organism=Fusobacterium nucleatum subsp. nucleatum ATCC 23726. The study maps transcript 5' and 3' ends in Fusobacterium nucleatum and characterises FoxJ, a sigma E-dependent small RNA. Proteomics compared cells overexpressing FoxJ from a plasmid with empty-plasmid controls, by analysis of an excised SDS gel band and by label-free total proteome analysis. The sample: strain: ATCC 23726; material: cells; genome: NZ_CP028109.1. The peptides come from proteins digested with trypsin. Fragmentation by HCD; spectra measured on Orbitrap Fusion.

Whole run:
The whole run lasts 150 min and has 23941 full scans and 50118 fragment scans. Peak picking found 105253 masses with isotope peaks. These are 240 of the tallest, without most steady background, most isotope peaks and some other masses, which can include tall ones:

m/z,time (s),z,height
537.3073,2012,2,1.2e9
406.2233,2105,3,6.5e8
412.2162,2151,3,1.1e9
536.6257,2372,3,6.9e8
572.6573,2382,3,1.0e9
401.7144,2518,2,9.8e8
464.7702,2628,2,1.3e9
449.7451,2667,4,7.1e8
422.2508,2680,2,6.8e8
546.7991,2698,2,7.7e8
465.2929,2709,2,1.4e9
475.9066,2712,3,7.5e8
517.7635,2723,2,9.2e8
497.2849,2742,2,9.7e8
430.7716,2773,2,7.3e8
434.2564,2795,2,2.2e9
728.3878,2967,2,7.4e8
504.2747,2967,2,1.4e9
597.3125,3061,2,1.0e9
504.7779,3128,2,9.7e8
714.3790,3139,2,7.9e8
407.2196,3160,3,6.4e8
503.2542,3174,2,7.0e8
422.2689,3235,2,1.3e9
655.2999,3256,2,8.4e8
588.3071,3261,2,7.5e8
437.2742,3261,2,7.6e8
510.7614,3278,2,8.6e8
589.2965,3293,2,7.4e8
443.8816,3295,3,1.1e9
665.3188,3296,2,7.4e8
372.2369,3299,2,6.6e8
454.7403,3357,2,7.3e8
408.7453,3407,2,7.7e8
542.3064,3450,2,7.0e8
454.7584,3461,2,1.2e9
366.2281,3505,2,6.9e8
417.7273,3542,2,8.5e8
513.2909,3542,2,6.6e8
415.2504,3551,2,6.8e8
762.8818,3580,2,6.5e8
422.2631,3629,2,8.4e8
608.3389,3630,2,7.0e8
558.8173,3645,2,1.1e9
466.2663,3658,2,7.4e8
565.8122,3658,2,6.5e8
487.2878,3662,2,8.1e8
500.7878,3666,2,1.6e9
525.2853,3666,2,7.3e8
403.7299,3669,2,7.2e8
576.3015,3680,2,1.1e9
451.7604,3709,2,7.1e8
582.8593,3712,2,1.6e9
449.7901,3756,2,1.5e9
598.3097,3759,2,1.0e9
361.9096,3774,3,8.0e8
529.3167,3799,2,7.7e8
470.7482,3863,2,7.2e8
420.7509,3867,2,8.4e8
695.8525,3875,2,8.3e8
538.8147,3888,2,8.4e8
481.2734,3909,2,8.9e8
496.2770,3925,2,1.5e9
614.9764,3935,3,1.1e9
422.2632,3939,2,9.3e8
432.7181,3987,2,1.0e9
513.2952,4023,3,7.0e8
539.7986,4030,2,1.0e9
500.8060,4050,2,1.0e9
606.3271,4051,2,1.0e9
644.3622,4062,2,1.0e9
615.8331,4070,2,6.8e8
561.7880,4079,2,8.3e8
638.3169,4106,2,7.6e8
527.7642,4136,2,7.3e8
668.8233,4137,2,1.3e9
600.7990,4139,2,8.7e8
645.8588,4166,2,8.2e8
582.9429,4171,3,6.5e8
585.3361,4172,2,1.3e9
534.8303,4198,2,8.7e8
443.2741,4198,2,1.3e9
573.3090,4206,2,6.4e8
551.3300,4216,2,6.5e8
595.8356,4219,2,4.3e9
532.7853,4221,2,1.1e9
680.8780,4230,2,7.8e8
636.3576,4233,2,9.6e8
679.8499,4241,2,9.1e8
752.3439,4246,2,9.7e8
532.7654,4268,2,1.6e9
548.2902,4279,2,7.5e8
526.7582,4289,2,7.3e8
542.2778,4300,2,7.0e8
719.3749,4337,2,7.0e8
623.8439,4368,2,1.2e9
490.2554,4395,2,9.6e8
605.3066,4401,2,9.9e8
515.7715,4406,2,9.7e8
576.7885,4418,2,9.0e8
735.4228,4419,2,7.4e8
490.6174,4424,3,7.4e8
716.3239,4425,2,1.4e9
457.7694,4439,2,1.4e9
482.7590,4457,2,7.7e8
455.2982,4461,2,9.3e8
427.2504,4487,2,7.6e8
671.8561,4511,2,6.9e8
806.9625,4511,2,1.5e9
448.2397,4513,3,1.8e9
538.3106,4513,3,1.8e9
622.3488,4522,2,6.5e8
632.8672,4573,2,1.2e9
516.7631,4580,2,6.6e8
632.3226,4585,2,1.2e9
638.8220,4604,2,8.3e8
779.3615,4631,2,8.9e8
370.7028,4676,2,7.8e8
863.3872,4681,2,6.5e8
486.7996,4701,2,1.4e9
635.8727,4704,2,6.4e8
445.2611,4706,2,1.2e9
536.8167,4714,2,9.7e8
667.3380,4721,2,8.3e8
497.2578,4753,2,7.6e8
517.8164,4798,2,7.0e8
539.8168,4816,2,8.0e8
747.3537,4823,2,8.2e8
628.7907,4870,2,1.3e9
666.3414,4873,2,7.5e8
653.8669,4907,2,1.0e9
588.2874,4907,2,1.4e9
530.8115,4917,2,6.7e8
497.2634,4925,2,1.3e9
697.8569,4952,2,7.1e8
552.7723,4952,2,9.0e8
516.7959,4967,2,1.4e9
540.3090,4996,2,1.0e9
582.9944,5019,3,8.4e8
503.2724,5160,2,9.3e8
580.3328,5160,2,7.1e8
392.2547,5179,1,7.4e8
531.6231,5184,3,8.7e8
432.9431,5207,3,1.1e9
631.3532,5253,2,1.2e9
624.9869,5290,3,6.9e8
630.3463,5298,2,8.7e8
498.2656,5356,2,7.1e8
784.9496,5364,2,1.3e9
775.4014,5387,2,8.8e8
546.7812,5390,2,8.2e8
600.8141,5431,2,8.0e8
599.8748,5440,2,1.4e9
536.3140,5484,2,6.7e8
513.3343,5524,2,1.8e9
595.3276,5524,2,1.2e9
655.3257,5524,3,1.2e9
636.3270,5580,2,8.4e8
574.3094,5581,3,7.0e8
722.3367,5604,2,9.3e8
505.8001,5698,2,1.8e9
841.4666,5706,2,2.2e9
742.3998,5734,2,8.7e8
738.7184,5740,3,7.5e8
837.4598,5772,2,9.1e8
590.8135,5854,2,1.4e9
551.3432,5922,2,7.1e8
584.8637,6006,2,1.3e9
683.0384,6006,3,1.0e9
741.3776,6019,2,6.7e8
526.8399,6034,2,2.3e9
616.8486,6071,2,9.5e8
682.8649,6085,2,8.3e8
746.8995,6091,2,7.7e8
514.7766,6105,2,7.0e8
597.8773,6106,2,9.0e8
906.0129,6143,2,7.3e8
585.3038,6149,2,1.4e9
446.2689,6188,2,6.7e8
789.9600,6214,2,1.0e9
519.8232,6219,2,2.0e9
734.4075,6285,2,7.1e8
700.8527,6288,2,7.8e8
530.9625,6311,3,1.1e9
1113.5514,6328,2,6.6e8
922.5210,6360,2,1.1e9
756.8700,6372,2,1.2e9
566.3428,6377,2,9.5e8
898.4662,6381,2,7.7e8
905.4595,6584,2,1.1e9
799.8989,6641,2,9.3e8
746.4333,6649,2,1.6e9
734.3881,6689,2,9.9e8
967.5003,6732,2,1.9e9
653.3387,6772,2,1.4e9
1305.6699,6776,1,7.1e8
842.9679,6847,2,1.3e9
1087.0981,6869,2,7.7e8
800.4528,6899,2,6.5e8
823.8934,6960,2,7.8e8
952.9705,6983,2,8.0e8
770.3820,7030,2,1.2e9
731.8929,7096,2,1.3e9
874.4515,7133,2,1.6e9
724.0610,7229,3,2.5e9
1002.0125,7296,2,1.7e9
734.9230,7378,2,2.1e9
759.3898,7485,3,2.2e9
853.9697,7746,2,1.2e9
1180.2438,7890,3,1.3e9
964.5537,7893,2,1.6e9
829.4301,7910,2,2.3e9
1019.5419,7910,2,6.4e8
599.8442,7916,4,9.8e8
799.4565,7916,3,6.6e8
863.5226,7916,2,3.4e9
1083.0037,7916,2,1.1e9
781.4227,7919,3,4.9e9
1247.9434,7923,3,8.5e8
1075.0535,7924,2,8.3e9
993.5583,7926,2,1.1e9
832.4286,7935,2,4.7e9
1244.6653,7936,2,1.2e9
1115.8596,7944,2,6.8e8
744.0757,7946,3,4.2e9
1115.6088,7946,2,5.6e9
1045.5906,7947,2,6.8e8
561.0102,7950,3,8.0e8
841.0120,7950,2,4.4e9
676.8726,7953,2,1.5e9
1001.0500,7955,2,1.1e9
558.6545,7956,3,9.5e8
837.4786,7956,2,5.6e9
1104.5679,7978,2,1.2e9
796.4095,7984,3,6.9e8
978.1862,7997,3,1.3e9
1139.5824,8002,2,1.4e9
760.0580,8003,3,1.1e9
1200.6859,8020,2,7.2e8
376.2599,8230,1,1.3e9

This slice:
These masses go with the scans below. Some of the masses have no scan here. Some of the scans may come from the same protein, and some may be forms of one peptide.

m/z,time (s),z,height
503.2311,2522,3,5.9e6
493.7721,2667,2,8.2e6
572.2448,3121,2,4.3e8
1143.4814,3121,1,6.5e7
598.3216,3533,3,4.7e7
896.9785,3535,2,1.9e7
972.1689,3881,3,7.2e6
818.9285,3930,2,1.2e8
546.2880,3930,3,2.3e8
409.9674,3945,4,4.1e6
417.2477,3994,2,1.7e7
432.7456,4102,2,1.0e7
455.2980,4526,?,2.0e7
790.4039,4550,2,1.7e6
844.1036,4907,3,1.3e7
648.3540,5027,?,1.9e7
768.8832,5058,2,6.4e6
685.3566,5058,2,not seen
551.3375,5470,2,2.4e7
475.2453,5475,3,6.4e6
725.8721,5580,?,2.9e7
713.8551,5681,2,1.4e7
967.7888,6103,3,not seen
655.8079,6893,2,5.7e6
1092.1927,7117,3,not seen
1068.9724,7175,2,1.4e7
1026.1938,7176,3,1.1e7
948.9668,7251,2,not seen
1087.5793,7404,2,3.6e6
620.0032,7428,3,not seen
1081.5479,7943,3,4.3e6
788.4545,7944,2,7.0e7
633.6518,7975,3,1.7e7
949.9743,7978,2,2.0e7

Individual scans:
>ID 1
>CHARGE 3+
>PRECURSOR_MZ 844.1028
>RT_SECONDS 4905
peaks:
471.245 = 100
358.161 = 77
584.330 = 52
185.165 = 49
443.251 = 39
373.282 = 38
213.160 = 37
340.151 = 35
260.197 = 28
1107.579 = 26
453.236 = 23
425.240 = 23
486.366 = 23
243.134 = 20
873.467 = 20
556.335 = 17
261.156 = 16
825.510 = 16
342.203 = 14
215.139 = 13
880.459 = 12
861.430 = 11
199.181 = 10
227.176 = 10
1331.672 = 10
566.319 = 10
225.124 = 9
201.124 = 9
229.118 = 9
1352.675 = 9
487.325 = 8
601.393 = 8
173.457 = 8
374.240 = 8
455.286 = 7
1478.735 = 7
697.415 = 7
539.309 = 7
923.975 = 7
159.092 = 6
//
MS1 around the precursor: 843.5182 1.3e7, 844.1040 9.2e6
Ion assignments: 261.156 is y2 +NK; 374.240 is y3 +L; 487.325 is y4 +I; 873.467 is y8; 1107.579 is y10 +PH; 1331.672 is y12 +SH; 1478.735 is y13 +F; 880.459 is y16^2 +PAI; 923.975 is y17^2 +S; 213.160 is b2 +VI; 455.286 is b4 +LE; 185.165 is a2; 342.203 is internal-DIL
Candidate peptides:
  VILENDSPAIFSHPHPSSDILNK (prob. 98%)
Protein: ABC transporter, substrate-binding protein, family 5 (oppA2, D5RBS0)

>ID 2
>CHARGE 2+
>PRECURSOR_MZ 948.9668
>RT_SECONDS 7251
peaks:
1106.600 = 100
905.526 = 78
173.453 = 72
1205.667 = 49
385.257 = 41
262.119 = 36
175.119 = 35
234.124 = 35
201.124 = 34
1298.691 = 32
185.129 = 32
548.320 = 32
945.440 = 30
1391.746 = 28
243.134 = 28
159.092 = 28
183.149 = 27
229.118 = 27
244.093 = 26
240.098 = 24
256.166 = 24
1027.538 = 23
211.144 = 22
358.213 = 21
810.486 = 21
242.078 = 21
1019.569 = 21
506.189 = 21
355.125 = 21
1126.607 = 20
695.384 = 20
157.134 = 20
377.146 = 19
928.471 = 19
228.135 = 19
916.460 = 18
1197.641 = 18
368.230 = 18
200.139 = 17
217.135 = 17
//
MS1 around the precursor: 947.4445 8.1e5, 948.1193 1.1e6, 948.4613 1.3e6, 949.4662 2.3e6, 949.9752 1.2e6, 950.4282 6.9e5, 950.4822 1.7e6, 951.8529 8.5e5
Ion assignments: 175.119 is y1 +R; 385.257 is y3 +PI; 548.320 is y4 +Y; 695.384 is y5 +F; 905.526 is y7 +PI; 1019.569 is y8 +N; 1106.600 is y9 +S; 1205.667 is y10 +V; 1391.746 is y11 +W; 262.119 is b2 +NF; 377.146 is b3 +D; 506.189 is b4 +E; 368.230 is y3-17; 234.124 is a2; 183.149 is internal-PI-28; 211.144 is internal-PI; 358.213 is internal-PIF; 159.092 is W immonium
Candidate peptides:
  NFDEWVSNPIFYPIR (prob. 99%)
Protein: ABC transporter, substrate-binding protein, family 5 (oppA2, D5RBS0)

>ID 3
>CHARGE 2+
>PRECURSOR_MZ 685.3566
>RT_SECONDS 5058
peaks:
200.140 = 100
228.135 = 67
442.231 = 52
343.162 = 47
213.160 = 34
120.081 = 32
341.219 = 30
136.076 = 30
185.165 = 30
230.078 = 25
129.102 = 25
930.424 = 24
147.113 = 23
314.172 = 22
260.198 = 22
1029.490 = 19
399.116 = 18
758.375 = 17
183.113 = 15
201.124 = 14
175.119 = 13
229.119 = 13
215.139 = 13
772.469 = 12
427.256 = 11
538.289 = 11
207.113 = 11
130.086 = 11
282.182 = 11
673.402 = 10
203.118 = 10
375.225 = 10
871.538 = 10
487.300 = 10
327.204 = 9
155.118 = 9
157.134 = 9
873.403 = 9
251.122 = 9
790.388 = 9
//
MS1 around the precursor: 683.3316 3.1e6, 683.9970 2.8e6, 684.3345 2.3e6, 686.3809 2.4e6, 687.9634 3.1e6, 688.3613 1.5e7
Ion assignments: 147.113 is y1 +K; 260.198 is y2 +I; 375.225 is y3 +D; 538.289 is y4 +Y; 758.375 is y6 +GY; 873.403 is y7 +N[Deamidated]; 930.424 is y8 +G; 1029.490 is y9 +V; 228.135 is b2 +NL; 341.219 is b3 +I; 129.102 is y1-18; 130.086 is y1-17; 200.140 is a2; 185.165 is internal-IV-28; 201.124 is internal-DI-28; 213.160 is internal-IV; 229.119 is internal-DI; 230.078 is internal-GN[Deamidated]G; 136.076 is Y immonium
Candidate peptides:
  NLIVGN[Deamidated]GYYDIK (prob. 99%)
Protein: UbiD family decarboxylase (HMPREF0397_1769, D5REY4)

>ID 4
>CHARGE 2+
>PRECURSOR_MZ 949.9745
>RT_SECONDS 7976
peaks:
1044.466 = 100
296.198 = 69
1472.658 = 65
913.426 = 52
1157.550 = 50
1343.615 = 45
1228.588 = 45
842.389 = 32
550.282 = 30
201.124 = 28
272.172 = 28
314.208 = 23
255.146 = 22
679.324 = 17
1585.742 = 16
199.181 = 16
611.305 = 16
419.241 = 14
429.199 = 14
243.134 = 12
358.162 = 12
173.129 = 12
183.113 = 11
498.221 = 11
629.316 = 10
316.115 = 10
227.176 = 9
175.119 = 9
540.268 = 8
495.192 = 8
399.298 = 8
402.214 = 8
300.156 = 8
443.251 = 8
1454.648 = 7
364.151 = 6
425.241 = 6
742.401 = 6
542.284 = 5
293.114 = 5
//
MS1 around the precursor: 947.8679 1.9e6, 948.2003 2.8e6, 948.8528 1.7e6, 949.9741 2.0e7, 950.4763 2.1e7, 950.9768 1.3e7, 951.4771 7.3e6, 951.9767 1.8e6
Ion assignments: 175.119 is y1 +R; 272.172 is y2 +P; 419.241 is y3 +F; 550.282 is y4 +M; 679.324 is y5 +E; 842.389 is y6 +Y; 913.426 is y7 +A; 1044.466 is y8 +M; 1157.550 is y9 +I; 1228.588 is y10 +A; 1343.615 is y11 +D; 1472.658 is y12 +E; 1585.742 is y13 +I; 201.124 is b2 +IS; 314.208 is b3 +L; 742.401 is b7; 255.146 is y2-17; 402.214 is y3-17; 1454.648 is y12-18; 183.113 is b2-18; 296.198 is b3-18; 173.129 is a2; 199.181 is internal-LI-28; 227.176 is internal-LI; 243.134 is internal-IE; 293.114 is internal-YE; 300.156 is internal-DAI; 316.115 is internal-EDA; 358.162 is internal-IED; 364.151 is internal-AYE; 429.199 is internal-IEDA; 443.251 is internal-SLIE; 495.192 is internal-MAYE
Candidate peptides:
  ISLIEDAIMAYEMFPR (prob. 99%)
Protein: ABC transporter, substrate-binding protein, family 5 (oppA2, D5RBS0)

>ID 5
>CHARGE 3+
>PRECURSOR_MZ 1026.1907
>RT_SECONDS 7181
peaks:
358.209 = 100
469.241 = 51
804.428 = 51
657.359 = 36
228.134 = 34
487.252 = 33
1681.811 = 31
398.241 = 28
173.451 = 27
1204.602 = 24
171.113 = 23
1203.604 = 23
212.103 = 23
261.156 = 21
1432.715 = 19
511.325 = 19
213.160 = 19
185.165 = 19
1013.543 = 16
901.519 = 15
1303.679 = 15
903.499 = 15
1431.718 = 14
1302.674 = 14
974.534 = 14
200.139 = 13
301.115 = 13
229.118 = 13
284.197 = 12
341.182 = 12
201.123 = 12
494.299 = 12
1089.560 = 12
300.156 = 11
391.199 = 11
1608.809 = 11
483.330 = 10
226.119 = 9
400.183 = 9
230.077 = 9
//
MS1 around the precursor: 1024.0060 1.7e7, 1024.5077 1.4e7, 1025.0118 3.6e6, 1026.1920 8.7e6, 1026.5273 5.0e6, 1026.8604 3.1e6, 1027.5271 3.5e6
Ion assignments: nothing assigned
Candidate peptides: unknown
Some peaks fit a peptide that may have been co-isolated: AVLNIYNLAGEQTGTVEVNDAVFGIEPNK [z=3] - 171.113 is b2; 261.156 is y2; 284.197 is b3; 358.209 is y3; 398.241 is b4; 487.252 is y4; 511.325 is b5; 657.359 is y6; 804.428 is y7; 901.519 is b8; 903.499 is y8; 974.534 is y9; 1089.560 is y10; 1203.604 is y11; 1302.674 is y12; 1431.718 is y13

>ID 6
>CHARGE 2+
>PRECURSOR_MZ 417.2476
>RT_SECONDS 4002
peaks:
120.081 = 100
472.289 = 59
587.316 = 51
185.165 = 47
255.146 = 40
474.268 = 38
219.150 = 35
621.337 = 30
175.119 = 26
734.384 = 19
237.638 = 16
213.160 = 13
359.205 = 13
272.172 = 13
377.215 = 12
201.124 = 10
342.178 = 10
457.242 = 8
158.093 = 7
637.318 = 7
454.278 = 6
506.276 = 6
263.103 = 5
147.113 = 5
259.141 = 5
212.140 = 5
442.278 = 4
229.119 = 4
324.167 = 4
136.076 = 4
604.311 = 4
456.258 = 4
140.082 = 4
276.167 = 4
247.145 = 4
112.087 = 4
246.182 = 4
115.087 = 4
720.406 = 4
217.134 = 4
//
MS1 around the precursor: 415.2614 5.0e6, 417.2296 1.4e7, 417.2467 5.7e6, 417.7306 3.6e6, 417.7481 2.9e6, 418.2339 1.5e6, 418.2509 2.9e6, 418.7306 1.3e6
Ion assignments: 175.119 is y1 +R; 276.167 is y2 +T; 377.215 is y3 +T; 474.268 is y4 +P; 237.638 is y4^2; 621.337 is y5 +F; 720.406 is y6 +V; 213.160 is b2 +LV; 158.093 is y1-17; 259.141 is y2-17; 359.205 is y3-18; 456.258 is y4-18; 457.242 is y4-17; 604.311 is y5-17; 185.165 is a2; 219.150 is internal-VF-28; 247.145 is internal-VF; 112.087 is R-17 immonium; 120.081 is F immonium
Candidate peptides:
  LVFPTTR (prob. 99%)
Protein: ABC transporter, substrate-binding protein, family 5 (oppA2, D5RBS0)

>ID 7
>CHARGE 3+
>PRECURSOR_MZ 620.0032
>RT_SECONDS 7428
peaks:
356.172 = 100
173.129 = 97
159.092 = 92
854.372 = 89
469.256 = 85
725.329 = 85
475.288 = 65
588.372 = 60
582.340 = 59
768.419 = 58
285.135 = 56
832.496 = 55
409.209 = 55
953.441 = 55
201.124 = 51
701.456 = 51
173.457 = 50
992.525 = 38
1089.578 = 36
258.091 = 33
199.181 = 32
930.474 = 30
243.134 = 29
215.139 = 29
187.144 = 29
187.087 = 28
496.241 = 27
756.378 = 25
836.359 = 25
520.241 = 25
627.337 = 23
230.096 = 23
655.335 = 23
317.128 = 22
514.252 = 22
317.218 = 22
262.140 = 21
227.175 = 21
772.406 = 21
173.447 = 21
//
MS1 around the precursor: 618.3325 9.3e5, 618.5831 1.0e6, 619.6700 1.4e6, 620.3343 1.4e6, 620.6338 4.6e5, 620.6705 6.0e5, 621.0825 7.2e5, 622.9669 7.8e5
Ion assignments: nothing assigned
Candidate peptides: unidentified
Some peaks fit a peptide that may have been co-isolated: FHAIIWPC[Carbamidomethyl]MLLSAGIK [z=3] - 285.135 is b2; 317.218 is y3; 356.172 is b3; 469.256 is b4; 475.288 is y5; 582.340 is b5; 588.372 is y6; 701.456 is y7; 768.419 is b6; 832.496 is y8; 992.525 is y9; 1089.578 is y10

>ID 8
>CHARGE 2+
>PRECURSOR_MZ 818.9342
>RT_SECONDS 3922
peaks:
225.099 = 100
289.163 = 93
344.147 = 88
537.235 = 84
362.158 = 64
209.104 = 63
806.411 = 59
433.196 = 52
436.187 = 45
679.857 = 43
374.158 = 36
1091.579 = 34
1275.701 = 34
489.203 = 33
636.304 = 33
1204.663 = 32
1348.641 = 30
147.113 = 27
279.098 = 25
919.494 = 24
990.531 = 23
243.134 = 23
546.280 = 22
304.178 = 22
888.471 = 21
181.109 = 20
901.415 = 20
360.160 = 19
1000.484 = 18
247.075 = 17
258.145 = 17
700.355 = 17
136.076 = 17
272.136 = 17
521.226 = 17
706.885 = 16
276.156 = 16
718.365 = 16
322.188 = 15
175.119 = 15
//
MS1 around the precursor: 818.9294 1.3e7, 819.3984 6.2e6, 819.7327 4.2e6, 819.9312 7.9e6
Ion assignments: 147.113 is y1 +K; 276.156 is y2 +E; 436.187 is y3 +C[Carbamidomethyl]; 537.235 is y4 +T; 636.304 is y5 +V; 806.411 is y7 +GL; 919.494 is y8 +I; 990.531 is y9 +A; 1091.579 is y10 +T; 1204.663 is y11 +L; 1275.701 is y12 +A; 706.885 is y13^2 +H; 225.099 is b2 +SH; 362.158 is b3 +H; 433.196 is b4 +A; 546.280 is b5 +L; 718.365 is b7 +TA; 888.471 is b9 +IG; 258.145 is y2-18; 344.147 is b3-18; 700.355 is b7-18; 181.109 is internal-HA-28; 209.104 is internal-HA; 322.188 is internal-HAL
Candidate peptides:
  SHHALTAIGLVTC[Carbamidomethyl]EK (prob. 90%)
Protein: Large ribosomal subunit protein bL32 (rpmF, Q8RDX9)

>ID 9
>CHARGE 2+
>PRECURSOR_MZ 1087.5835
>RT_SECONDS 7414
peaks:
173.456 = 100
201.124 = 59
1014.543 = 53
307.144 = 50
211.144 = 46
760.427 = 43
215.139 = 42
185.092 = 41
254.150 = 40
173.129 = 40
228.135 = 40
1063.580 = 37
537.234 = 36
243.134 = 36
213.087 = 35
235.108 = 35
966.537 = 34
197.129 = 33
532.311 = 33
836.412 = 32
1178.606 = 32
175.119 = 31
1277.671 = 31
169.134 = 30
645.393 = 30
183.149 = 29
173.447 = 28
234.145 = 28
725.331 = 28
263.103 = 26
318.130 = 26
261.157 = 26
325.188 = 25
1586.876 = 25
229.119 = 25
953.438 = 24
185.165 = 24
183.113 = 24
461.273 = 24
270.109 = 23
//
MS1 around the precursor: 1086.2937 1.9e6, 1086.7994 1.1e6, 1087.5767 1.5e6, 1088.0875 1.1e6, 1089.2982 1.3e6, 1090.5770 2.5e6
Ion assignments: 234.145 is y2 +SK; 461.273 is y4 +NI; 532.311 is y5 +A; 645.393 is y6 +L; 760.427 is y7 +D; 1063.580 is y10 +GFV; 1178.606 is y11 +D; 1277.671 is y12 +V; 1586.876 is y15 +PLV; 254.150 is b3-18
Candidate peptides:
  ASLNNSPLVVDGFVDLANISK with an M+1 precursor (prob. 85%)
Protein: UbiD family decarboxylase (HMPREF0397_1769, D5REY4)

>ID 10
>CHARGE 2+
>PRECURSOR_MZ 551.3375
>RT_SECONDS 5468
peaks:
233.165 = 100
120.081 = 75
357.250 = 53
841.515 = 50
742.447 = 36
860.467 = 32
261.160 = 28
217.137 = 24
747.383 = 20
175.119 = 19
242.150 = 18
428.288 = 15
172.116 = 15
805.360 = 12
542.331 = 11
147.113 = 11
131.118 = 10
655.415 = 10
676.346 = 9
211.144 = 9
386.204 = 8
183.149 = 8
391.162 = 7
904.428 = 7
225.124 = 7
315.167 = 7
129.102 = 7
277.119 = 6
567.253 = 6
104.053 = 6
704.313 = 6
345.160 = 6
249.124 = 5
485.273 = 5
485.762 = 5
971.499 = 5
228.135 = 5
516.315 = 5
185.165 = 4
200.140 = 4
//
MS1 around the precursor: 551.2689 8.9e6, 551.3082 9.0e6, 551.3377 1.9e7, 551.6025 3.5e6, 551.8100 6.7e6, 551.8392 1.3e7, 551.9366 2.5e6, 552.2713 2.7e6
Ion assignments: 147.113 is y1 +K; 357.250 is y3 +PI; 428.288 is y4 +A; 542.331 is y5 +N; 655.415 is y6 +L; 742.447 is y7 +S; 841.515 is y8 +V; 261.160 is b2 +FI; 129.102 is y1-18; 233.165 is a2; 183.149 is internal-PI-28; 200.140 is internal-LN-28; 211.144 is internal-PI; 228.135 is internal-LN; 315.167 is internal-SLN; 386.204 is internal-SLNA; 120.081 is F immonium
Candidate peptides:
  FIVSLNAPIK (prob. 99%)
Protein: ABC transporter, substrate-binding protein, family 5 (oppA2, D5RBS0)

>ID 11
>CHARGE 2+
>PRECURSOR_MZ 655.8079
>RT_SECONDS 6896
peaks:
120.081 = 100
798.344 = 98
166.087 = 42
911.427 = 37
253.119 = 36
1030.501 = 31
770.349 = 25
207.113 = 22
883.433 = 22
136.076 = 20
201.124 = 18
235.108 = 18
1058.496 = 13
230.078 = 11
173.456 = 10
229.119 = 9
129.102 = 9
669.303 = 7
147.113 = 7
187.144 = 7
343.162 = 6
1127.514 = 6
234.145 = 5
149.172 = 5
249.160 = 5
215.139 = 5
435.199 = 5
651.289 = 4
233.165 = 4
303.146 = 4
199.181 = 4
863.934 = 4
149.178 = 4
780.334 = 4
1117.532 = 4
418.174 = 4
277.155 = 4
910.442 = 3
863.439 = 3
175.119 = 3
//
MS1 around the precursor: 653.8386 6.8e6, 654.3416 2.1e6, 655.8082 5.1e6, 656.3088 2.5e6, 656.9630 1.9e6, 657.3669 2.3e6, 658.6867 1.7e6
Ion assignments: 166.087 is y1 +F; 253.119 is y2 +S; 435.199 is b3 +YRD; 669.303 is b5 +FS; 798.344 is b6 +E; 911.427 is b7 +I; 1058.496 is b8 +F; 235.108 is y2-18; 303.146 is b2-17; 418.174 is b3-17; 651.289 is b5-18; 780.334 is b6-18; 1127.514 is b9-18; 770.349 is a6; 883.433 is a7; 1030.501 is a8; 120.081 is F immonium; 136.076 is Y immonium
Candidate peptides:
  YRDFSEIFSF (prob. 99%)
Protein: UbiD family decarboxylase (HMPREF0397_1769, D5REY4)

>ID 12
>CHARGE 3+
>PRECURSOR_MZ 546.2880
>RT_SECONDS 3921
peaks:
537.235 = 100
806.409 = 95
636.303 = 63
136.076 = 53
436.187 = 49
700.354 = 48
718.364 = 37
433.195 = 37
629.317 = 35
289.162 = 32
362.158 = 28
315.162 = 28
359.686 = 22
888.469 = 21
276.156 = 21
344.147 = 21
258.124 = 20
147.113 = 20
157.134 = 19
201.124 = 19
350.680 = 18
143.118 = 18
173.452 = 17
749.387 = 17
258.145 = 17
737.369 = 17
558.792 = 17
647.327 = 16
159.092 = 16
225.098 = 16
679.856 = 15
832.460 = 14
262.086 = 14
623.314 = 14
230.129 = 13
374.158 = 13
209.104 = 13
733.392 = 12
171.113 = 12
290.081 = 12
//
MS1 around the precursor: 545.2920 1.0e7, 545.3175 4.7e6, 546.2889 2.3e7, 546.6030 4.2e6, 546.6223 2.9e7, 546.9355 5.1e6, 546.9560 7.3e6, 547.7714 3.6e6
Same neutral mass as scan 8, at another charge and at about the same time. Recurring here: scan 8's b7, b9, y1, y2, y3, y4, y5 and y7.
Ion assignments: 147.113 is y1 +K; 276.156 is y2 +E; 436.187 is y3 +C[Carbamidomethyl]; 537.235 is y4 +T; 636.303 is y5 +V; 749.387 is y6 +L; 806.409 is y7 +G; 225.098 is b2 +SH; 362.158 is b3 +H; 433.195 is b4 +A; 647.327 is b6 +LT; 718.364 is b7 +A; 359.686 is b7^2; 888.469 is b9 +IG; 258.145 is y2-18; 344.147 is b3-18; 629.317 is b6-18; 315.162 is b6-18^2; 700.354 is b7-18; 350.680 is b7-18^2; 143.118 is internal-IG-28; 171.113 is internal-IG; 201.124 is internal-VT; 209.104 is internal-HA; 262.086 is internal-TC[Carbamidomethyl]; 290.081 is internal-C[Carbamidomethyl]E
Candidate peptides:
  SHHALTAIGLVTC[Carbamidomethyl]EK (prob. 99%)
Protein: Large ribosomal subunit protein bL32 (rpmF, Q8RDX9)

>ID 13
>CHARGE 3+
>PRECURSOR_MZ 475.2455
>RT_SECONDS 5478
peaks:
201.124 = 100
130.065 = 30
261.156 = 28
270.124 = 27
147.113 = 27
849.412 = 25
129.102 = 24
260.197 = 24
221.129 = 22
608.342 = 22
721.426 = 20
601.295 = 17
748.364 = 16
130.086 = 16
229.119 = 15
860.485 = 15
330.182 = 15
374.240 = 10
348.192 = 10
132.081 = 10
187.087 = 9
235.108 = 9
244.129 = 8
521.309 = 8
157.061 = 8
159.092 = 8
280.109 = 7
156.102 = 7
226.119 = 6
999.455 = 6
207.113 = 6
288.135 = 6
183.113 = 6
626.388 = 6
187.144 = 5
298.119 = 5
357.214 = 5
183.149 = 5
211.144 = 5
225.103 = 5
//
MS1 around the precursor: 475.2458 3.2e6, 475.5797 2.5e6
Ion assignments: 147.113 is y1 +K; 260.197 is y2 +L; 860.485 is y7; 129.102 is y1-18; 130.086 is y1-17; 357.214 is y3-18; 298.119 is b2-18; 288.135 is a2; 159.092 is W immonium
Candidate peptides:
  EWTFTLRDDLK (prob. 90%)
Protein: ABC transporter, substrate-binding protein, family 5 (oppA2, D5RBS0)

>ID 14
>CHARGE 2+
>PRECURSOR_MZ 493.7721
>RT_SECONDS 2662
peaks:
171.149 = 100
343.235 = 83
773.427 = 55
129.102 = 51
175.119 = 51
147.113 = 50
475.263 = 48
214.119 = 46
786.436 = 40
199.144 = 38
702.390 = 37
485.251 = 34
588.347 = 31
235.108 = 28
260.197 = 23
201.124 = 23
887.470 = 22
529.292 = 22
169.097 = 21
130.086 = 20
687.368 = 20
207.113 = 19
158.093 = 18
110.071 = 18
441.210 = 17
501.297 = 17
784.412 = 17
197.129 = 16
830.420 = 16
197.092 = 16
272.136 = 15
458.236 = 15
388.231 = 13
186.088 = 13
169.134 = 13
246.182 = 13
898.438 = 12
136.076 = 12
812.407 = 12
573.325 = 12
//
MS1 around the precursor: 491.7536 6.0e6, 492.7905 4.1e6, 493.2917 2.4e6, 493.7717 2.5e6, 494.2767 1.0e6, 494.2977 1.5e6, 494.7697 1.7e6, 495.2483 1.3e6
Ion assignments: 175.119 is y1 +R; 388.231 is y3 +VN; 475.263 is y4 +S; 588.347 is y5 +L; 702.390 is y6 +N; 773.427 is y7 +A; 887.470 is y8 +N; 214.119 is b2 +VN; 158.093 is y1-17; 272.136 is y2-17; 458.236 is y4-17; 197.092 is b2-17
Candidate peptides:
  VNANLSVNR (prob. 99%)
Protein: UbiD family decarboxylase (HMPREF0397_1769, D5REY4)

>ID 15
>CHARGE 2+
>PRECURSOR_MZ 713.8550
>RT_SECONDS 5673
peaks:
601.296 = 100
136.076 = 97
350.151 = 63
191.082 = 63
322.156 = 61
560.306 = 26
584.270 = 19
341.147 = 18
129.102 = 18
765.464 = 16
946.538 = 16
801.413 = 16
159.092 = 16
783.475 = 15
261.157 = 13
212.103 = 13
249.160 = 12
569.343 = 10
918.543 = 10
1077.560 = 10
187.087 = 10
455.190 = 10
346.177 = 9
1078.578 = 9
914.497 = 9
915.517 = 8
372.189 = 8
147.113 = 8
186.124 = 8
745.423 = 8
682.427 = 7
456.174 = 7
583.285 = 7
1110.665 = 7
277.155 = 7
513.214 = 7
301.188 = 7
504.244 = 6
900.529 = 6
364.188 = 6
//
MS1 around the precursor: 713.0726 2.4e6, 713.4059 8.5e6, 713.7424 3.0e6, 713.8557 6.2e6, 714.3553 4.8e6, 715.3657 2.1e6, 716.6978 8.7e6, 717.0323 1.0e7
Ion assignments: 147.113 is y1 +K; 261.157 is y2 +N; 504.244 is y4 +NE; 601.296 is y5 +P; 801.413 is y7 +SI; 914.497 is y8 +I; 1077.560 is y9 +Y; 350.151 is b2 +YW; 513.214 is b3 +Y; 129.102 is y1-18; 372.189 is y3-18; 583.285 is y5-18; 584.270 is y5-17; 322.156 is a2; 212.103 is internal-PN; 249.160 is internal-YI-28; 277.155 is internal-YI; 341.147 is internal-PNE; 346.177 is internal-YIS-18; 364.188 is internal-YIS; 455.190 is internal-PNEN; 136.076 is Y immonium; 159.092 is W immonium
Candidate peptides:
  YWYISIPNENK (prob. 99%)
Protein: ABC transporter, substrate-binding protein, family 5 (oppA2, D5RBS0)
Probably mixed in: RVEIALTYIYGIGKPTSQK [z=3] - 560.306 is y5; 569.343 is b5; 682.427 is b6; 745.423 is y7; 783.475 is b7; 946.538 is b8

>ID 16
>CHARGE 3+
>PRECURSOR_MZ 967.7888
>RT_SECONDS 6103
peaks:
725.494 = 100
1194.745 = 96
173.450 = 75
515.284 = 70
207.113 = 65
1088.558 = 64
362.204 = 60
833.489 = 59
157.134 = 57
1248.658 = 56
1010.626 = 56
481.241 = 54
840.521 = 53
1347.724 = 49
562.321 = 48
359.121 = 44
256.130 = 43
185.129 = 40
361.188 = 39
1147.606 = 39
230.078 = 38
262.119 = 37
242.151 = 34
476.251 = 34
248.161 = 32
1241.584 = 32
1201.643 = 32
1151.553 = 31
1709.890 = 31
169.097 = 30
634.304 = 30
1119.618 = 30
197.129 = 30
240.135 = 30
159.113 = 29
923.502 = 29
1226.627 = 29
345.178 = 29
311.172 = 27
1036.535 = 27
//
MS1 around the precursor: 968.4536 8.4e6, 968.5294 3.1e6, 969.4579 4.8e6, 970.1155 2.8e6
Ion assignments: 248.161 is y2 +TK; 362.204 is y3 +N; 562.321 is y5 +SI; 345.178 is y3-17; 169.097 is b2-18; 256.130 is b3-18; 159.113 is a2
Candidate peptides:
  VSSFNDDEIILERNENYWDSINTK (prob. 60%)
Protein: ABC transporter, substrate-binding protein, family 5 (oppA2, D5RBS0), if the peptide is right

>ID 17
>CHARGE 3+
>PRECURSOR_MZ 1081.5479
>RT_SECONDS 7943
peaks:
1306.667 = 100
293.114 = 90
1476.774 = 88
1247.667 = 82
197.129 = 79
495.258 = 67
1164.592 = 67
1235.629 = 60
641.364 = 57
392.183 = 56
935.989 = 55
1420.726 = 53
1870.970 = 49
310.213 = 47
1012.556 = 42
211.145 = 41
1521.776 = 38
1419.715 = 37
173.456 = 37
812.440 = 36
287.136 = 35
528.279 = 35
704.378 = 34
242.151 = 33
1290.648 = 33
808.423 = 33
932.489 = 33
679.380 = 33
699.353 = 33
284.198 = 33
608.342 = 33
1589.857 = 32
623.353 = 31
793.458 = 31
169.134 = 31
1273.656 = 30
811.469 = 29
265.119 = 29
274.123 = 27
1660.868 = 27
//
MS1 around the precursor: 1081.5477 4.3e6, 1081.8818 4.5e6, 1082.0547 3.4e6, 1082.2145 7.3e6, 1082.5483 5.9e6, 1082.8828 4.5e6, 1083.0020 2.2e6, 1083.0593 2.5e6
Ion assignments: 699.353 is y6; 812.440 is y7 +L; 1012.556 is y9 +TV; 1290.648 is y11 +YD; 1870.970 is y16; 935.989 is y16^2
Candidate peptides:
  SDEEFLDNLPVIPLLQEYDTVLSHSNVR (prob. 60%)
Protein: ABC transporter, substrate-binding protein, family 5 (oppA2, D5RBS0), if the peptide is right

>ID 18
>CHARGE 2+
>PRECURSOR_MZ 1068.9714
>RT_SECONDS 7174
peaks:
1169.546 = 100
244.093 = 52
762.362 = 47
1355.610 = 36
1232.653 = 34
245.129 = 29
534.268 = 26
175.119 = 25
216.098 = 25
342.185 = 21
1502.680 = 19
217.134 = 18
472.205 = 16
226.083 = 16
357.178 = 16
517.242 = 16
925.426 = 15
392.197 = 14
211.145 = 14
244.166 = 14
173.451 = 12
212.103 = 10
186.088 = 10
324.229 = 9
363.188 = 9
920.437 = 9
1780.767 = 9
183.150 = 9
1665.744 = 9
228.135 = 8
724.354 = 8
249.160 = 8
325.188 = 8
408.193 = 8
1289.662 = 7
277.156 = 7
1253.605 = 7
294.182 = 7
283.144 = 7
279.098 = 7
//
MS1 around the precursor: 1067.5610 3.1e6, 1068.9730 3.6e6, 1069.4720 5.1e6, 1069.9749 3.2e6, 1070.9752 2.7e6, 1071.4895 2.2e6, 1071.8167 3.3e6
Ion assignments: 175.119 is y1 +R; 534.268 is y4 +PFD; 762.362 is y6 +PM; 925.426 is y7 +Y; 1169.546 is y9 +PF; 1355.610 is y11 +GE; 1502.680 is y12 +F; 1665.744 is y13 +Y; 1780.767 is y14 +D; 244.093 is b2 +NE; 357.178 is b3 +I; 472.205 is b4 +D; 517.242 is y4-17; 226.083 is b2-18; 216.098 is a2; 217.134 is internal-PF-28; 245.129 is internal-PF; 279.098 is internal-DY; 408.193 is internal-PFY
Candidate peptides:
  NEIDYFGEPFYPMPFDR (prob. 99%)
Protein: ABC transporter, substrate-binding protein, family 5 (oppA2, D5RBS0)

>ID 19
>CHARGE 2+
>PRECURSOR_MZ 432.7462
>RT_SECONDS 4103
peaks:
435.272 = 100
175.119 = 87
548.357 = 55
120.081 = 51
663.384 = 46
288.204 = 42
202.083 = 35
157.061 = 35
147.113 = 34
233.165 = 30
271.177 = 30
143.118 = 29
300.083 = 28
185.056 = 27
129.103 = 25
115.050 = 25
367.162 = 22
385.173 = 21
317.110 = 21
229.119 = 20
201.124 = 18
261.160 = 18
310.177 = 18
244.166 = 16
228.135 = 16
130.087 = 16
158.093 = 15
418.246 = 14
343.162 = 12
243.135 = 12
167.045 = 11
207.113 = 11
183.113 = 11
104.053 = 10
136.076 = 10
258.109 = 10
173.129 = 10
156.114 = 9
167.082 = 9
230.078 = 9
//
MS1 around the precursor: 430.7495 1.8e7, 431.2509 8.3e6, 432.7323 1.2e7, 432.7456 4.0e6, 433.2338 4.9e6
Ion assignments: 147.113 is y1 +K; 310.177 is y2 +Y; 228.135 is b2 +LN; 129.103 is y1-18; 130.087 is y1-17; 136.076 is Y immonium
Candidate peptides:
  LNLDVYK (prob. 35%)
  NIDVIYK (prob. 10%)
Another sequence also explains some of the peaks.
Protein: UbiD family decarboxylase (HMPREF0397_1769, D5REY4), if the peptide is right
Probably mixed in: SNDLFLR [z=2] - 175.119 is y1; 202.083 is b2; 288.204 is y2; 317.110 is b3; 435.272 is y3; 548.357 is y4; 663.384 is y5

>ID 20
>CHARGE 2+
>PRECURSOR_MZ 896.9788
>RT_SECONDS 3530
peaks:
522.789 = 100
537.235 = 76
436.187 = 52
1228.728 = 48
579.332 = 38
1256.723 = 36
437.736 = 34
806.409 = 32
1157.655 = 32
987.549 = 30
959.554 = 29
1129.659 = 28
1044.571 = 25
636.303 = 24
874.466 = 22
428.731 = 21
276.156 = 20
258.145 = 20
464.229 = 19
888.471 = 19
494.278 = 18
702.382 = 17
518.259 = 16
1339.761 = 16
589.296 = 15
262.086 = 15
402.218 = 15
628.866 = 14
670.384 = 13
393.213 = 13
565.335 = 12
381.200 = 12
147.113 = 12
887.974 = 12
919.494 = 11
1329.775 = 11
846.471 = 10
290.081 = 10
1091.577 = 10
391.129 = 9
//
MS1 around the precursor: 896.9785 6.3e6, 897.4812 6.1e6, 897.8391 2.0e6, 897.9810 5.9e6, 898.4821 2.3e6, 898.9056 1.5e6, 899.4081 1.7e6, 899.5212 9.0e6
Compared with scan 8, this peptide measures about 156.09 Da heavier. The peaks in common include that scan's y1, y2, y3, y4, y5, y7, y8 and y10. Moved by the same mass: that scan's b3 to 518.259 (b4 here), b4 to 589.296 (b5 here), b5 to 702.382 (b6 here), b7 to 874.466 (b8 here), b9 to 1044.571 (b10 here).
Ion assignments: 147.113 is y1 +K; 276.156 is y2 +E; 436.187 is y3 +C[Carbamidomethyl]; 537.235 is y4 +T; 636.303 is y5 +V; 806.409 is y7 +GL; 919.494 is y8 +I; 1091.577 is y10 +TA; 381.200 is b3 +RSH; 518.259 is b4 +H; 589.296 is b5 +A; 702.382 is b6 +L; 874.466 is b8 +TA; 437.736 is b8^2; 987.549 is b9 +I; 494.278 is b9^2; 1044.571 is b10 +G; 522.789 is b10^2; 1157.655 is b11 +L; 579.332 is b11^2; 1256.723 is b12 +V; 628.866 is b12^2; 258.145 is y2-18; 428.731 is b8-18^2; 1339.761 is b13-18; 670.384 is b13-18^2; 846.471 is a8; 959.554 is a9; 1129.659 is a11; 1228.728 is a12; 887.974 is prec-18^2; 888.471 is prec-17^2; 262.086 is internal-TC[Carbamidomethyl]; 290.081 is internal-C[Carbamidomethyl]E; 391.129 is internal-TC[Carbamidomethyl]E
Candidate peptides:
  RSHHALTAIGLVTC[Carbamidomethyl]EK (prob. 99%)
Protein: Large ribosomal subunit protein bL32 (rpmF, Q8RDX9)

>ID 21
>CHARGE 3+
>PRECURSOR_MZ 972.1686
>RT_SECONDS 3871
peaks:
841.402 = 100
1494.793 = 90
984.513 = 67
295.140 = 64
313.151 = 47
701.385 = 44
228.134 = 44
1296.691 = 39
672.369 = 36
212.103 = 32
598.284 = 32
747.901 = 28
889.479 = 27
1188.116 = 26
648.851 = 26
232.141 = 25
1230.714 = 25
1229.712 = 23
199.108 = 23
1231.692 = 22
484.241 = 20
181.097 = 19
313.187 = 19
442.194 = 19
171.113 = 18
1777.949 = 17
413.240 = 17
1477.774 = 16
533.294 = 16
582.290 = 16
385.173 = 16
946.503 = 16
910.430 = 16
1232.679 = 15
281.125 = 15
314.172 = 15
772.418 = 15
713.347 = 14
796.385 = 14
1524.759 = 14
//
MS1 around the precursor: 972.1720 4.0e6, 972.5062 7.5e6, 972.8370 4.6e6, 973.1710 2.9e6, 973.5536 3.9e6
Ion assignments: 672.369 is y6; 984.513 is y9 +PTN; 1296.691 is y12 +PSK; 648.851 is y12^2; 1494.793 is y14 +PT; 747.901 is y14^2; 1777.949 is y17 +PSV; 889.479 is y17^2; 946.503 is y18^2 +N; 1188.116 is y23^2; 228.134 is b2 +IN; 1477.774 is y14-17; 295.140 is internal-NPT-18; 313.151 is internal-NPT; 313.187 is internal-PSK; 385.173 is internal-PESA; 442.194 is internal-TNPE; 484.241 is internal-PESAV; 598.284 is internal-PESAVN
Candidate peptides:
  INPTNPESAVNPSVPTPSKPTNPTNNVK (prob. 90%)
Protein: Peptidase S8/S53 domain-containing protein (HMPREF0397_0100, D5RA65)

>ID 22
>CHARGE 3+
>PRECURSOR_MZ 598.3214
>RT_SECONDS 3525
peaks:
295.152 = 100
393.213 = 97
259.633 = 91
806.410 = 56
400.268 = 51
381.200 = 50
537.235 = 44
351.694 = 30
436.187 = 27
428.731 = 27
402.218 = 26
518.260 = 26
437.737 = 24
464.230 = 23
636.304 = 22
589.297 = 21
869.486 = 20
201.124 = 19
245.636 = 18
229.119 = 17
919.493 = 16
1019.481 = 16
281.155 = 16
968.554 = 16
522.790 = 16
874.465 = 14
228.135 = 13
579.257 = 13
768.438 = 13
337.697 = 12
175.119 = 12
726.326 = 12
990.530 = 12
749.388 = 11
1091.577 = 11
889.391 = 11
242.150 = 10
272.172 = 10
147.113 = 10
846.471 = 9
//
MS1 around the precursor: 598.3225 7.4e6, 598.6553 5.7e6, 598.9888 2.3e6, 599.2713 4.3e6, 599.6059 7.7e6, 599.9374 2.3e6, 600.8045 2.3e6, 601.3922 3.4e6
Same neutral mass as scan 20, in a different charge state and at about the same time. Recurring here: that scan's b10^2, y1, y3, y4, y5, y7, y8 and y10.
Ion assignments: 147.113 is y1 +K; 436.187 is y3 +C[Carbamidomethyl]E; 537.235 is y4 +T; 636.304 is y5 +V; 749.388 is y6 +L; 806.410 is y7 +G; 919.493 is y8 +I; 990.530 is y9 +A; 1091.577 is y10 +T; 381.200 is b3 +RSH; 518.260 is b4 +H; 259.633 is b4^2; 589.297 is b5 +A; 295.152 is b5^2; 351.694 is b6^2 +L; 402.218 is b7^2 +T; 874.465 is b8 +A; 437.737 is b8^2; 522.790 is b10^2 +IG; 393.213 is b7-18^2; 428.731 is b8-18^2; 846.471 is a8; 201.124 is internal-VT; 242.150 is internal-AIG
Candidate peptides:
  RSHHALTAIGLVTC[Carbamidomethyl]EK (prob. 99%)
Protein: Large ribosomal subunit protein bL32 (rpmF, Q8RDX9)

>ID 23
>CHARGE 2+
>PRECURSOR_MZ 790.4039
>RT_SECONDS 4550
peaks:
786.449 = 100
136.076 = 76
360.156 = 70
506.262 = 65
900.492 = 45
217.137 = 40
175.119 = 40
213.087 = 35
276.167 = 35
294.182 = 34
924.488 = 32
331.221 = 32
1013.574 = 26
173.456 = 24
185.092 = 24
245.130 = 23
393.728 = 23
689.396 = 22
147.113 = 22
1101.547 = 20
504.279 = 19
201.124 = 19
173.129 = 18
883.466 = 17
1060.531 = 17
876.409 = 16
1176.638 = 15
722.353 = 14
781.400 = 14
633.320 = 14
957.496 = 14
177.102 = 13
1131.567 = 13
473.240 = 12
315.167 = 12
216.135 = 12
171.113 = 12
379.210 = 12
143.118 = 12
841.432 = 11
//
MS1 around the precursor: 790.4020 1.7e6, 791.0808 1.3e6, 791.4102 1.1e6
Ion assignments: 175.119 is y1 +R; 331.221 is y2 +R; 633.320 is y11^2; 201.124 is b2 +LS; 315.167 is b3 +N; 957.496 is y8-17; 1101.547 is y10-17; 173.129 is a2; 781.400 is prec-18^2
Candidate peptides:
  LSNFSGPINFGDRR (prob. 90%)
Protein: UbiD family decarboxylase (HMPREF0397_1769, D5REY4)

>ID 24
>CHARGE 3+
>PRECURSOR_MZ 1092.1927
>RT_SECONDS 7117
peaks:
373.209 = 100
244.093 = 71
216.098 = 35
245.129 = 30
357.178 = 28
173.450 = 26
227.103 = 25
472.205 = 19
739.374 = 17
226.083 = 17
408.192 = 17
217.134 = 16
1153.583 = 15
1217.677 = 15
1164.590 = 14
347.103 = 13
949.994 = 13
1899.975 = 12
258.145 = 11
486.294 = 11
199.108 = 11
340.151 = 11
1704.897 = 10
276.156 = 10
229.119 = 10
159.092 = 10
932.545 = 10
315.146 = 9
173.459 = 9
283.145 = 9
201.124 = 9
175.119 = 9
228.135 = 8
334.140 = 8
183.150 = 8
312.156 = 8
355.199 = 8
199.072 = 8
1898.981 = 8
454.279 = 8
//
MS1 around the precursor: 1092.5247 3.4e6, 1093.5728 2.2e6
Ion assignments: 276.156 is y2 +EK; 373.209 is y3 +P; 486.294 is y4 +L; 1898.981 is y16; 949.994 is y16^2; 1153.583 is y19^2 +PFY; 244.093 is b2 +NE; 357.178 is b3 +I; 472.205 is b4 +D; 258.145 is y2-18; 355.199 is y3-18; 226.083 is b2-18; 340.151 is b3-17; 216.098 is a2; 199.108 is internal-EP-28; 201.124 is internal-ID-28; 217.134 is internal-PF-28; 227.103 is internal-EP; 228.135 is internal-LN; 229.119 is internal-ID; 245.129 is internal-PF; 334.140 is internal-FGE; 408.192 is internal-PFY; 1899.975 is y16 iso1
Candidate peptides:
  NEIDYFGEPFYPMPFDRLNQVNTLPEK with an M+1 precursor (prob. 90%)
Protein: ABC transporter, substrate-binding protein, family 5 (oppA2, D5RBS0)

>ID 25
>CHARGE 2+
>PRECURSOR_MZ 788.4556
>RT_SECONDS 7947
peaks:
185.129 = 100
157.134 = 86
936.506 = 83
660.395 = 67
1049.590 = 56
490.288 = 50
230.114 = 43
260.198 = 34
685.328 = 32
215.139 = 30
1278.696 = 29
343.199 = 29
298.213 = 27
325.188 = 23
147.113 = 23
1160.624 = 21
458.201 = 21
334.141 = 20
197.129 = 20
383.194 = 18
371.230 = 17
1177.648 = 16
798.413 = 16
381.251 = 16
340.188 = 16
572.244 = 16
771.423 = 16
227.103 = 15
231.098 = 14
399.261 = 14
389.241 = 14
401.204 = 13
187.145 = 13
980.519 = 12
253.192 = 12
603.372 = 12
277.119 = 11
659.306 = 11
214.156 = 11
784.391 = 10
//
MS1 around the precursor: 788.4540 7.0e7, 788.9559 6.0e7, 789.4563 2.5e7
Ion assignments: 147.113 is y1 +K; 260.198 is y2 +L; 389.241 is y3 +E; 490.288 is y4 +T; 603.372 is y5 +L; 660.395 is y6 +G; 936.506 is y8 +FE; 1049.590 is y9 +L; 1177.648 is y10 +Q; 1278.696 is y11 +T; 185.129 is b2 +AL; 298.213 is b3 +L; 399.261 is b4 +T; 371.230 is y3-18; 771.423 is y7-18; 1160.624 is y10-17; 381.251 is b4-18; 157.134 is a2; 187.145 is internal-LT-28; 197.129 is internal-LT-18; 215.139 is internal-LT; 230.114 is internal-TQ; 231.098 is internal-TE; 277.119 is internal-FE; 325.188 is internal-LTQ-18; 334.141 is internal-FEG; 343.199 is internal-LTQ; 401.204 is internal-EGLT
Candidate peptides:
  ALLTQLFEGLTELK (prob. 70%)
  ALLTQIFEGLTELK (prob. 25%)
These differ only by I and L, which have the same mass.
Protein: ABC transporter, substrate-binding protein, family 5 (oppA2, D5RBS0)

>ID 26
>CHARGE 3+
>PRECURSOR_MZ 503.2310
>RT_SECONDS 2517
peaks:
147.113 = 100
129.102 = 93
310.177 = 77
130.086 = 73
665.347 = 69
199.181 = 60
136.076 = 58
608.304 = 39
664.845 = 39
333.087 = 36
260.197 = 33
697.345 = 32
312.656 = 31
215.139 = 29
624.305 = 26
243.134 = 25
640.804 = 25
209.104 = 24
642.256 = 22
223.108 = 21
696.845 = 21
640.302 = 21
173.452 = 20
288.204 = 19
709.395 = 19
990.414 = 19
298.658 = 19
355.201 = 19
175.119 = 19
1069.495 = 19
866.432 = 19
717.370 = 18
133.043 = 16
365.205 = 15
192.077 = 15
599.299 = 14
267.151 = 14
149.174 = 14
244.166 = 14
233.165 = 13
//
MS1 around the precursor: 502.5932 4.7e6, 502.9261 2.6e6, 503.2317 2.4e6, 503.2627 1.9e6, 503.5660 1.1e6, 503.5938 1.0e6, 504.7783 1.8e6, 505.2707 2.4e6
Ion assignments: 147.113 is y1 +K; 310.177 is y2 +Y; 642.256 is y5 +C[Carbamidomethyl]GD; 209.104 is b2 +AH; 365.205 is b3 +R; 624.305 is b5 +VC[Carbamidomethyl]; 312.656 is b5^2; 866.432 is b7 +LE; 129.102 is y1-18; 130.086 is y1-17; 333.087 is internal-C[Carbamidomethyl]GD; 133.043 is C(cam) immonium; 136.076 is Y immonium
Candidate peptides:
  AHRVC[Carbamidomethyl]LEC[Carbamidomethyl]GDYK (prob. 99%)
Protein: Large ribosomal subunit protein bL32 (rpmF, Q8RDX9)

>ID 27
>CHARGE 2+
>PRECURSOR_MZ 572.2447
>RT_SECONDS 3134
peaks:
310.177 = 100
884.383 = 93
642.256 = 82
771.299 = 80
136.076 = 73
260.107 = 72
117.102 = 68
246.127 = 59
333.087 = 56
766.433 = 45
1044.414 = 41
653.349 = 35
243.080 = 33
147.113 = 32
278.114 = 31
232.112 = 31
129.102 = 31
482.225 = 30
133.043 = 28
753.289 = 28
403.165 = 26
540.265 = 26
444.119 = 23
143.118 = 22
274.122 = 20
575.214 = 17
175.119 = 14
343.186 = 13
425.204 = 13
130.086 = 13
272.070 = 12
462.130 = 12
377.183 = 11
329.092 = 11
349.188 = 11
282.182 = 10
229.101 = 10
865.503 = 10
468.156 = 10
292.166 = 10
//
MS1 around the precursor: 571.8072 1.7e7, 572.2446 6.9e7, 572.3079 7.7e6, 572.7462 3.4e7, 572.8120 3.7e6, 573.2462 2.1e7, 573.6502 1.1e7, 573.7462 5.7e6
Compared with scan 26, this peptide measures about 364.20 Da lighter. The peaks in common include scan 26's y1, y2 and y5. Shifted by that mass: scan 26's b5 to 260.107 (b2 here).
Ion assignments: 147.113 is y1 +K; 310.177 is y2 +Y; 425.204 is y3 +D; 482.225 is y4 +G; 642.256 is y5 +C[Carbamidomethyl]; 771.299 is y6 +E; 884.383 is y7 +L; 1044.414 is y8 +C[Carbamidomethyl]; 260.107 is b2 +VC[Carbamidomethyl]; 129.102 is y1-18; 130.086 is y1-17; 292.166 is y2-18; 753.289 is y6-18; 232.112 is a2; 246.127 is internal-C[Carbamidomethyl]L-28; 274.122 is internal-C[Carbamidomethyl]L; 333.087 is internal-C[Carbamidomethyl]GD; 403.165 is internal-C[Carbamidomethyl]LE; 462.130 is internal-EC[Carbamidomethyl]GD; 133.043 is C(cam) immonium; 136.076 is Y immonium
Candidate peptides:
  VC[Carbamidomethyl]LEC[Carbamidomethyl]GDYK (prob. 99%)
Protein: Large ribosomal subunit protein bL32 (rpmF, Q8RDX9)

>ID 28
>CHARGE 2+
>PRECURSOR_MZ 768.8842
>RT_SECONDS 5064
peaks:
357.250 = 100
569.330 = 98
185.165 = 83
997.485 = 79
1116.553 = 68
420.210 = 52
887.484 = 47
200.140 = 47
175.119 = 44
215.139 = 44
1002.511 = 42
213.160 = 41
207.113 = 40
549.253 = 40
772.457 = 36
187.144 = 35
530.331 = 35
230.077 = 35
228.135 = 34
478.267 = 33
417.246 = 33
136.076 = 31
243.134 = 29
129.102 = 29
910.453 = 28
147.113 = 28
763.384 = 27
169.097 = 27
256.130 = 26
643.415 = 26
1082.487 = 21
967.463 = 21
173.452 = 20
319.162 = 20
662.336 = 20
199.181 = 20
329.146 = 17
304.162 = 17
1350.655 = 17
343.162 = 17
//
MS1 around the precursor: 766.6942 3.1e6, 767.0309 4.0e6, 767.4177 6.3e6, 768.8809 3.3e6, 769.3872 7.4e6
Ion assignments: 175.119 is y1 +R; 304.162 is y2 +E; 417.246 is y3 +L; 530.331 is y4 +I; 643.415 is y5 +I; 772.457 is y6 +E; 887.484 is y7 +D; 1002.511 is y8 +D; 1116.553 is y9 +N; 1350.655 is y11 +SF; 169.097 is b2-18; 256.130 is b3-18
Candidate peptides:
  VSSFNDDEIILER (prob. 99%)
Protein: ABC transporter, substrate-binding protein, family 5 (oppA2, D5RBS0)

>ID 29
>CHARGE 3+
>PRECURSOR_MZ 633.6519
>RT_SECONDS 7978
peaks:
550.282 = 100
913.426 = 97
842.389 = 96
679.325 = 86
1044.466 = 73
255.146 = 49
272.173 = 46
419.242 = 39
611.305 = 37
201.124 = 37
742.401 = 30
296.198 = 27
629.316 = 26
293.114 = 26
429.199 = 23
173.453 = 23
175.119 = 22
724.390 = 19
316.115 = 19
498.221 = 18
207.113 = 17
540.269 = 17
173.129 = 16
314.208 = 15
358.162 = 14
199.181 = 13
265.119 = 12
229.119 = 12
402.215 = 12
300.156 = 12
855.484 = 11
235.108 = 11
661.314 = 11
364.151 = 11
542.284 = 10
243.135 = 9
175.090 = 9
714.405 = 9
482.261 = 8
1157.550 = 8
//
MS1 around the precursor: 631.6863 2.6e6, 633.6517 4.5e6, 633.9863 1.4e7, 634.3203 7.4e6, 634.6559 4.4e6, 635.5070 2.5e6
Same neutral mass as scan 4, in a different charge state and at about the same time. Recurring here: that scan's y2, y3, y4, y5, y6, y7, y8 and y9.
Ion assignments: 175.119 is y1 +R; 272.173 is y2 +P; 419.242 is y3 +F; 550.282 is y4 +M; 679.325 is y5 +E; 842.389 is y6 +Y; 913.426 is y7 +A; 1044.466 is y8 +M; 1157.550 is y9 +I; 201.124 is b2 +IS; 314.208 is b3 +L; 742.401 is b7; 855.484 is b8 +I; 255.146 is y2-17; 402.215 is y3-17; 661.314 is y5-18; 296.198 is b3-18; 724.390 is b7-18; 173.129 is a2; 714.405 is a7; 207.113 is internal-AY-28; 235.108 is internal-AY; 243.135 is internal-IE; 265.119 is internal-YE-28; 293.114 is internal-YE; 300.156 is internal-DAI; 316.115 is internal-EDA; 358.162 is internal-IED; 364.151 is internal-AYE; 429.199 is internal-IEDA
Candidate peptides:
  ISLIEDAIMAYEMFPR (prob. 99%)
Protein: ABC transporter, substrate-binding protein, family 5 (oppA2, D5RBS0)

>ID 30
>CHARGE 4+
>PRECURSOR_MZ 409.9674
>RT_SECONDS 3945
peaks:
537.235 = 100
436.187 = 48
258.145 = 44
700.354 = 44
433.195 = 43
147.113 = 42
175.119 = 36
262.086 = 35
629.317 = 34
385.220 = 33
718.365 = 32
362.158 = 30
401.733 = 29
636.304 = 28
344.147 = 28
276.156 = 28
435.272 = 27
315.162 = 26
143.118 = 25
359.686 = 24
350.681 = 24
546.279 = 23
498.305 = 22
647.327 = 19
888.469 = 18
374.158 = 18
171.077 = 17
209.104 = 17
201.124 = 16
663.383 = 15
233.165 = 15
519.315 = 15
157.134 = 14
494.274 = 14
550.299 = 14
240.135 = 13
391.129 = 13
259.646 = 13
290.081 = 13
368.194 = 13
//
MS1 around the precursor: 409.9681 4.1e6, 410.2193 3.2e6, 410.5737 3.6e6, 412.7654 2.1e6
The same neutral mass as scan 12, in a different charge state and at about the same time. Recurring here: that scan's b7, b7^2, b9, y1, y2, y3, y4 and y5.
Ion assignments: 147.113 is y1 +K; 276.156 is y2 +E; 436.187 is y3 +C[Carbamidomethyl]; 537.235 is y4 +T; 636.304 is y5 +V; 362.158 is b3 +SHH; 433.195 is b4 +A; 546.279 is b5 +L; 647.327 is b6 +T; 718.365 is b7 +A; 359.686 is b7^2; 888.469 is b9 +IG; 258.145 is y2-18; 344.147 is b3-18; 629.317 is b6-18; 315.162 is b6-18^2; 700.354 is b7-18; 350.681 is b7-18^2; 201.124 is internal-VT; 209.104 is internal-HA; 262.086 is internal-TC[Carbamidomethyl]; 290.081 is internal-C[Carbamidomethyl]E; 391.129 is internal-TC[Carbamidomethyl]E
Candidate peptides:
  SHHALTAIGLVTC[Carbamidomethyl]EK (prob. 99%)
Protein: Large ribosomal subunit protein bL32 (rpmF, Q8RDX9)

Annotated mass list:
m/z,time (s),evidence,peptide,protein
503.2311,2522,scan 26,AHRVC[Carbamidomethyl]LEC[Carbamidomethyl]GDYK,rpmF
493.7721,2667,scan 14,VNANLSVNR,UbiD family decarboxylase (D5REY4)
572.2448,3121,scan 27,VC[Carbamidomethyl]LEC[Carbamidomethyl]GDYK,rpmF
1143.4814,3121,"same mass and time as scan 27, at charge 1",VC[Carbamidomethyl]LEC[Carbamidomethyl]GDYK,rpmF
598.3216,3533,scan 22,RSHHALTAIGLVTC[Carbamidomethyl]EK,rpmF
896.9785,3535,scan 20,RSHHALTAIGLVTC[Carbamidomethyl]EK,rpmF
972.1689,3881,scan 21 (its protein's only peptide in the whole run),INPTNPESAVNPSVPTPSKPTNPTNNVK,Peptidase S8/S53 domain-containing protein (D5RA65) (rests on one peptide)
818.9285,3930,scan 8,SHHALTAIGLVTC[Carbamidomethyl]EK,rpmF
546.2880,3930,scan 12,SHHALTAIGLVTC[Carbamidomethyl]EK,rpmF
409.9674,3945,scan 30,SHHALTAIGLVTC[Carbamidomethyl]EK,rpmF
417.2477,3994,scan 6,LVFPTTR,oppA2
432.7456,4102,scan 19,LNLDVYK (only a guess),"UbiD family decarboxylase (D5REY4), if the peptide is right"
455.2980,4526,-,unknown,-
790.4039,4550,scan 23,LSNFSGPINFGDRR,UbiD family decarboxylase (D5REY4)
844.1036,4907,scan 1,VILENDSPAIFSHPHPSSDILNK,oppA2
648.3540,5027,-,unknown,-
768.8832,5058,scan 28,VSSFNDDEIILER,oppA2
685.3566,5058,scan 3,NLIVGN[Deamidated]GYYDIK,UbiD family decarboxylase (D5REY4)
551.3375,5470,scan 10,FIVSLNAPIK,oppA2
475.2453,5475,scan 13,EWTFTLRDDLK,oppA2
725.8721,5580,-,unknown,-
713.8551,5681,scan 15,YWYISIPNENK,oppA2
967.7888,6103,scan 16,VSSFNDDEIILERNENYWDSINTK (uncertain),"oppA2, if the peptide is right"
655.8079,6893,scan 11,YRDFSEIFSF,UbiD family decarboxylase (D5REY4)
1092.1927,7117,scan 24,NEIDYFGEPFYPMPFDRLNQVNTLPEK with an M+1 precursor,oppA2
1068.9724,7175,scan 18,NEIDYFGEPFYPMPFDR,oppA2
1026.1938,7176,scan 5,unknown,-
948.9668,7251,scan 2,NFDEWVSNPIFYPIR,oppA2
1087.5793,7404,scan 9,ASLNNSPLVVDGFVDLANISK with an M+1 precursor,UbiD family decarboxylase (D5REY4)
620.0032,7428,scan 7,unknown,-
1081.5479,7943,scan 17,SDEEFLDNLPVIPLLQEYDTVLSHSNVR (uncertain),"oppA2, if the peptide is right"
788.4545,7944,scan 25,ALLTQLFEGLTELK (I or L uncertain),oppA2
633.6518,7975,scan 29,ISLIEDAIMAYEMFPR,oppA2
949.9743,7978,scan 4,ISLIEDAIMAYEMFPR,oppA2

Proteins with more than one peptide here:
- Scans 1, 2, 4, 6, 10, 13, 15, 18, 24, 25, 28 and 29: 11 peptides of ABC transporter, substrate-binding protein, family 5 (oppA2, D5RBS0). These scans cover residues 56-69, 89-99, 158-182, 201-213, 230-290 and 315-337 of its 474 residues. Scans 16 and 17 may belong here too.
- Scans 3, 9, 11, 14 and 23: 5 peptides of UbiD family decarboxylase (HMPREF0397_1769, D5REY4). These scans cover residues 670-678, 946-957, 1023-1036, 1044-1064 and 1481-1490 of its 1490 residues. Scan 19 may belong here too.
- Scans 8, 12, 20, 22, 26, 27 and 30: 4 peptides of Large ribosomal subunit protein bL32 (rpmF, Q8RDX9). These scans cover residues 17-32 and 39-50 of its 59 residues.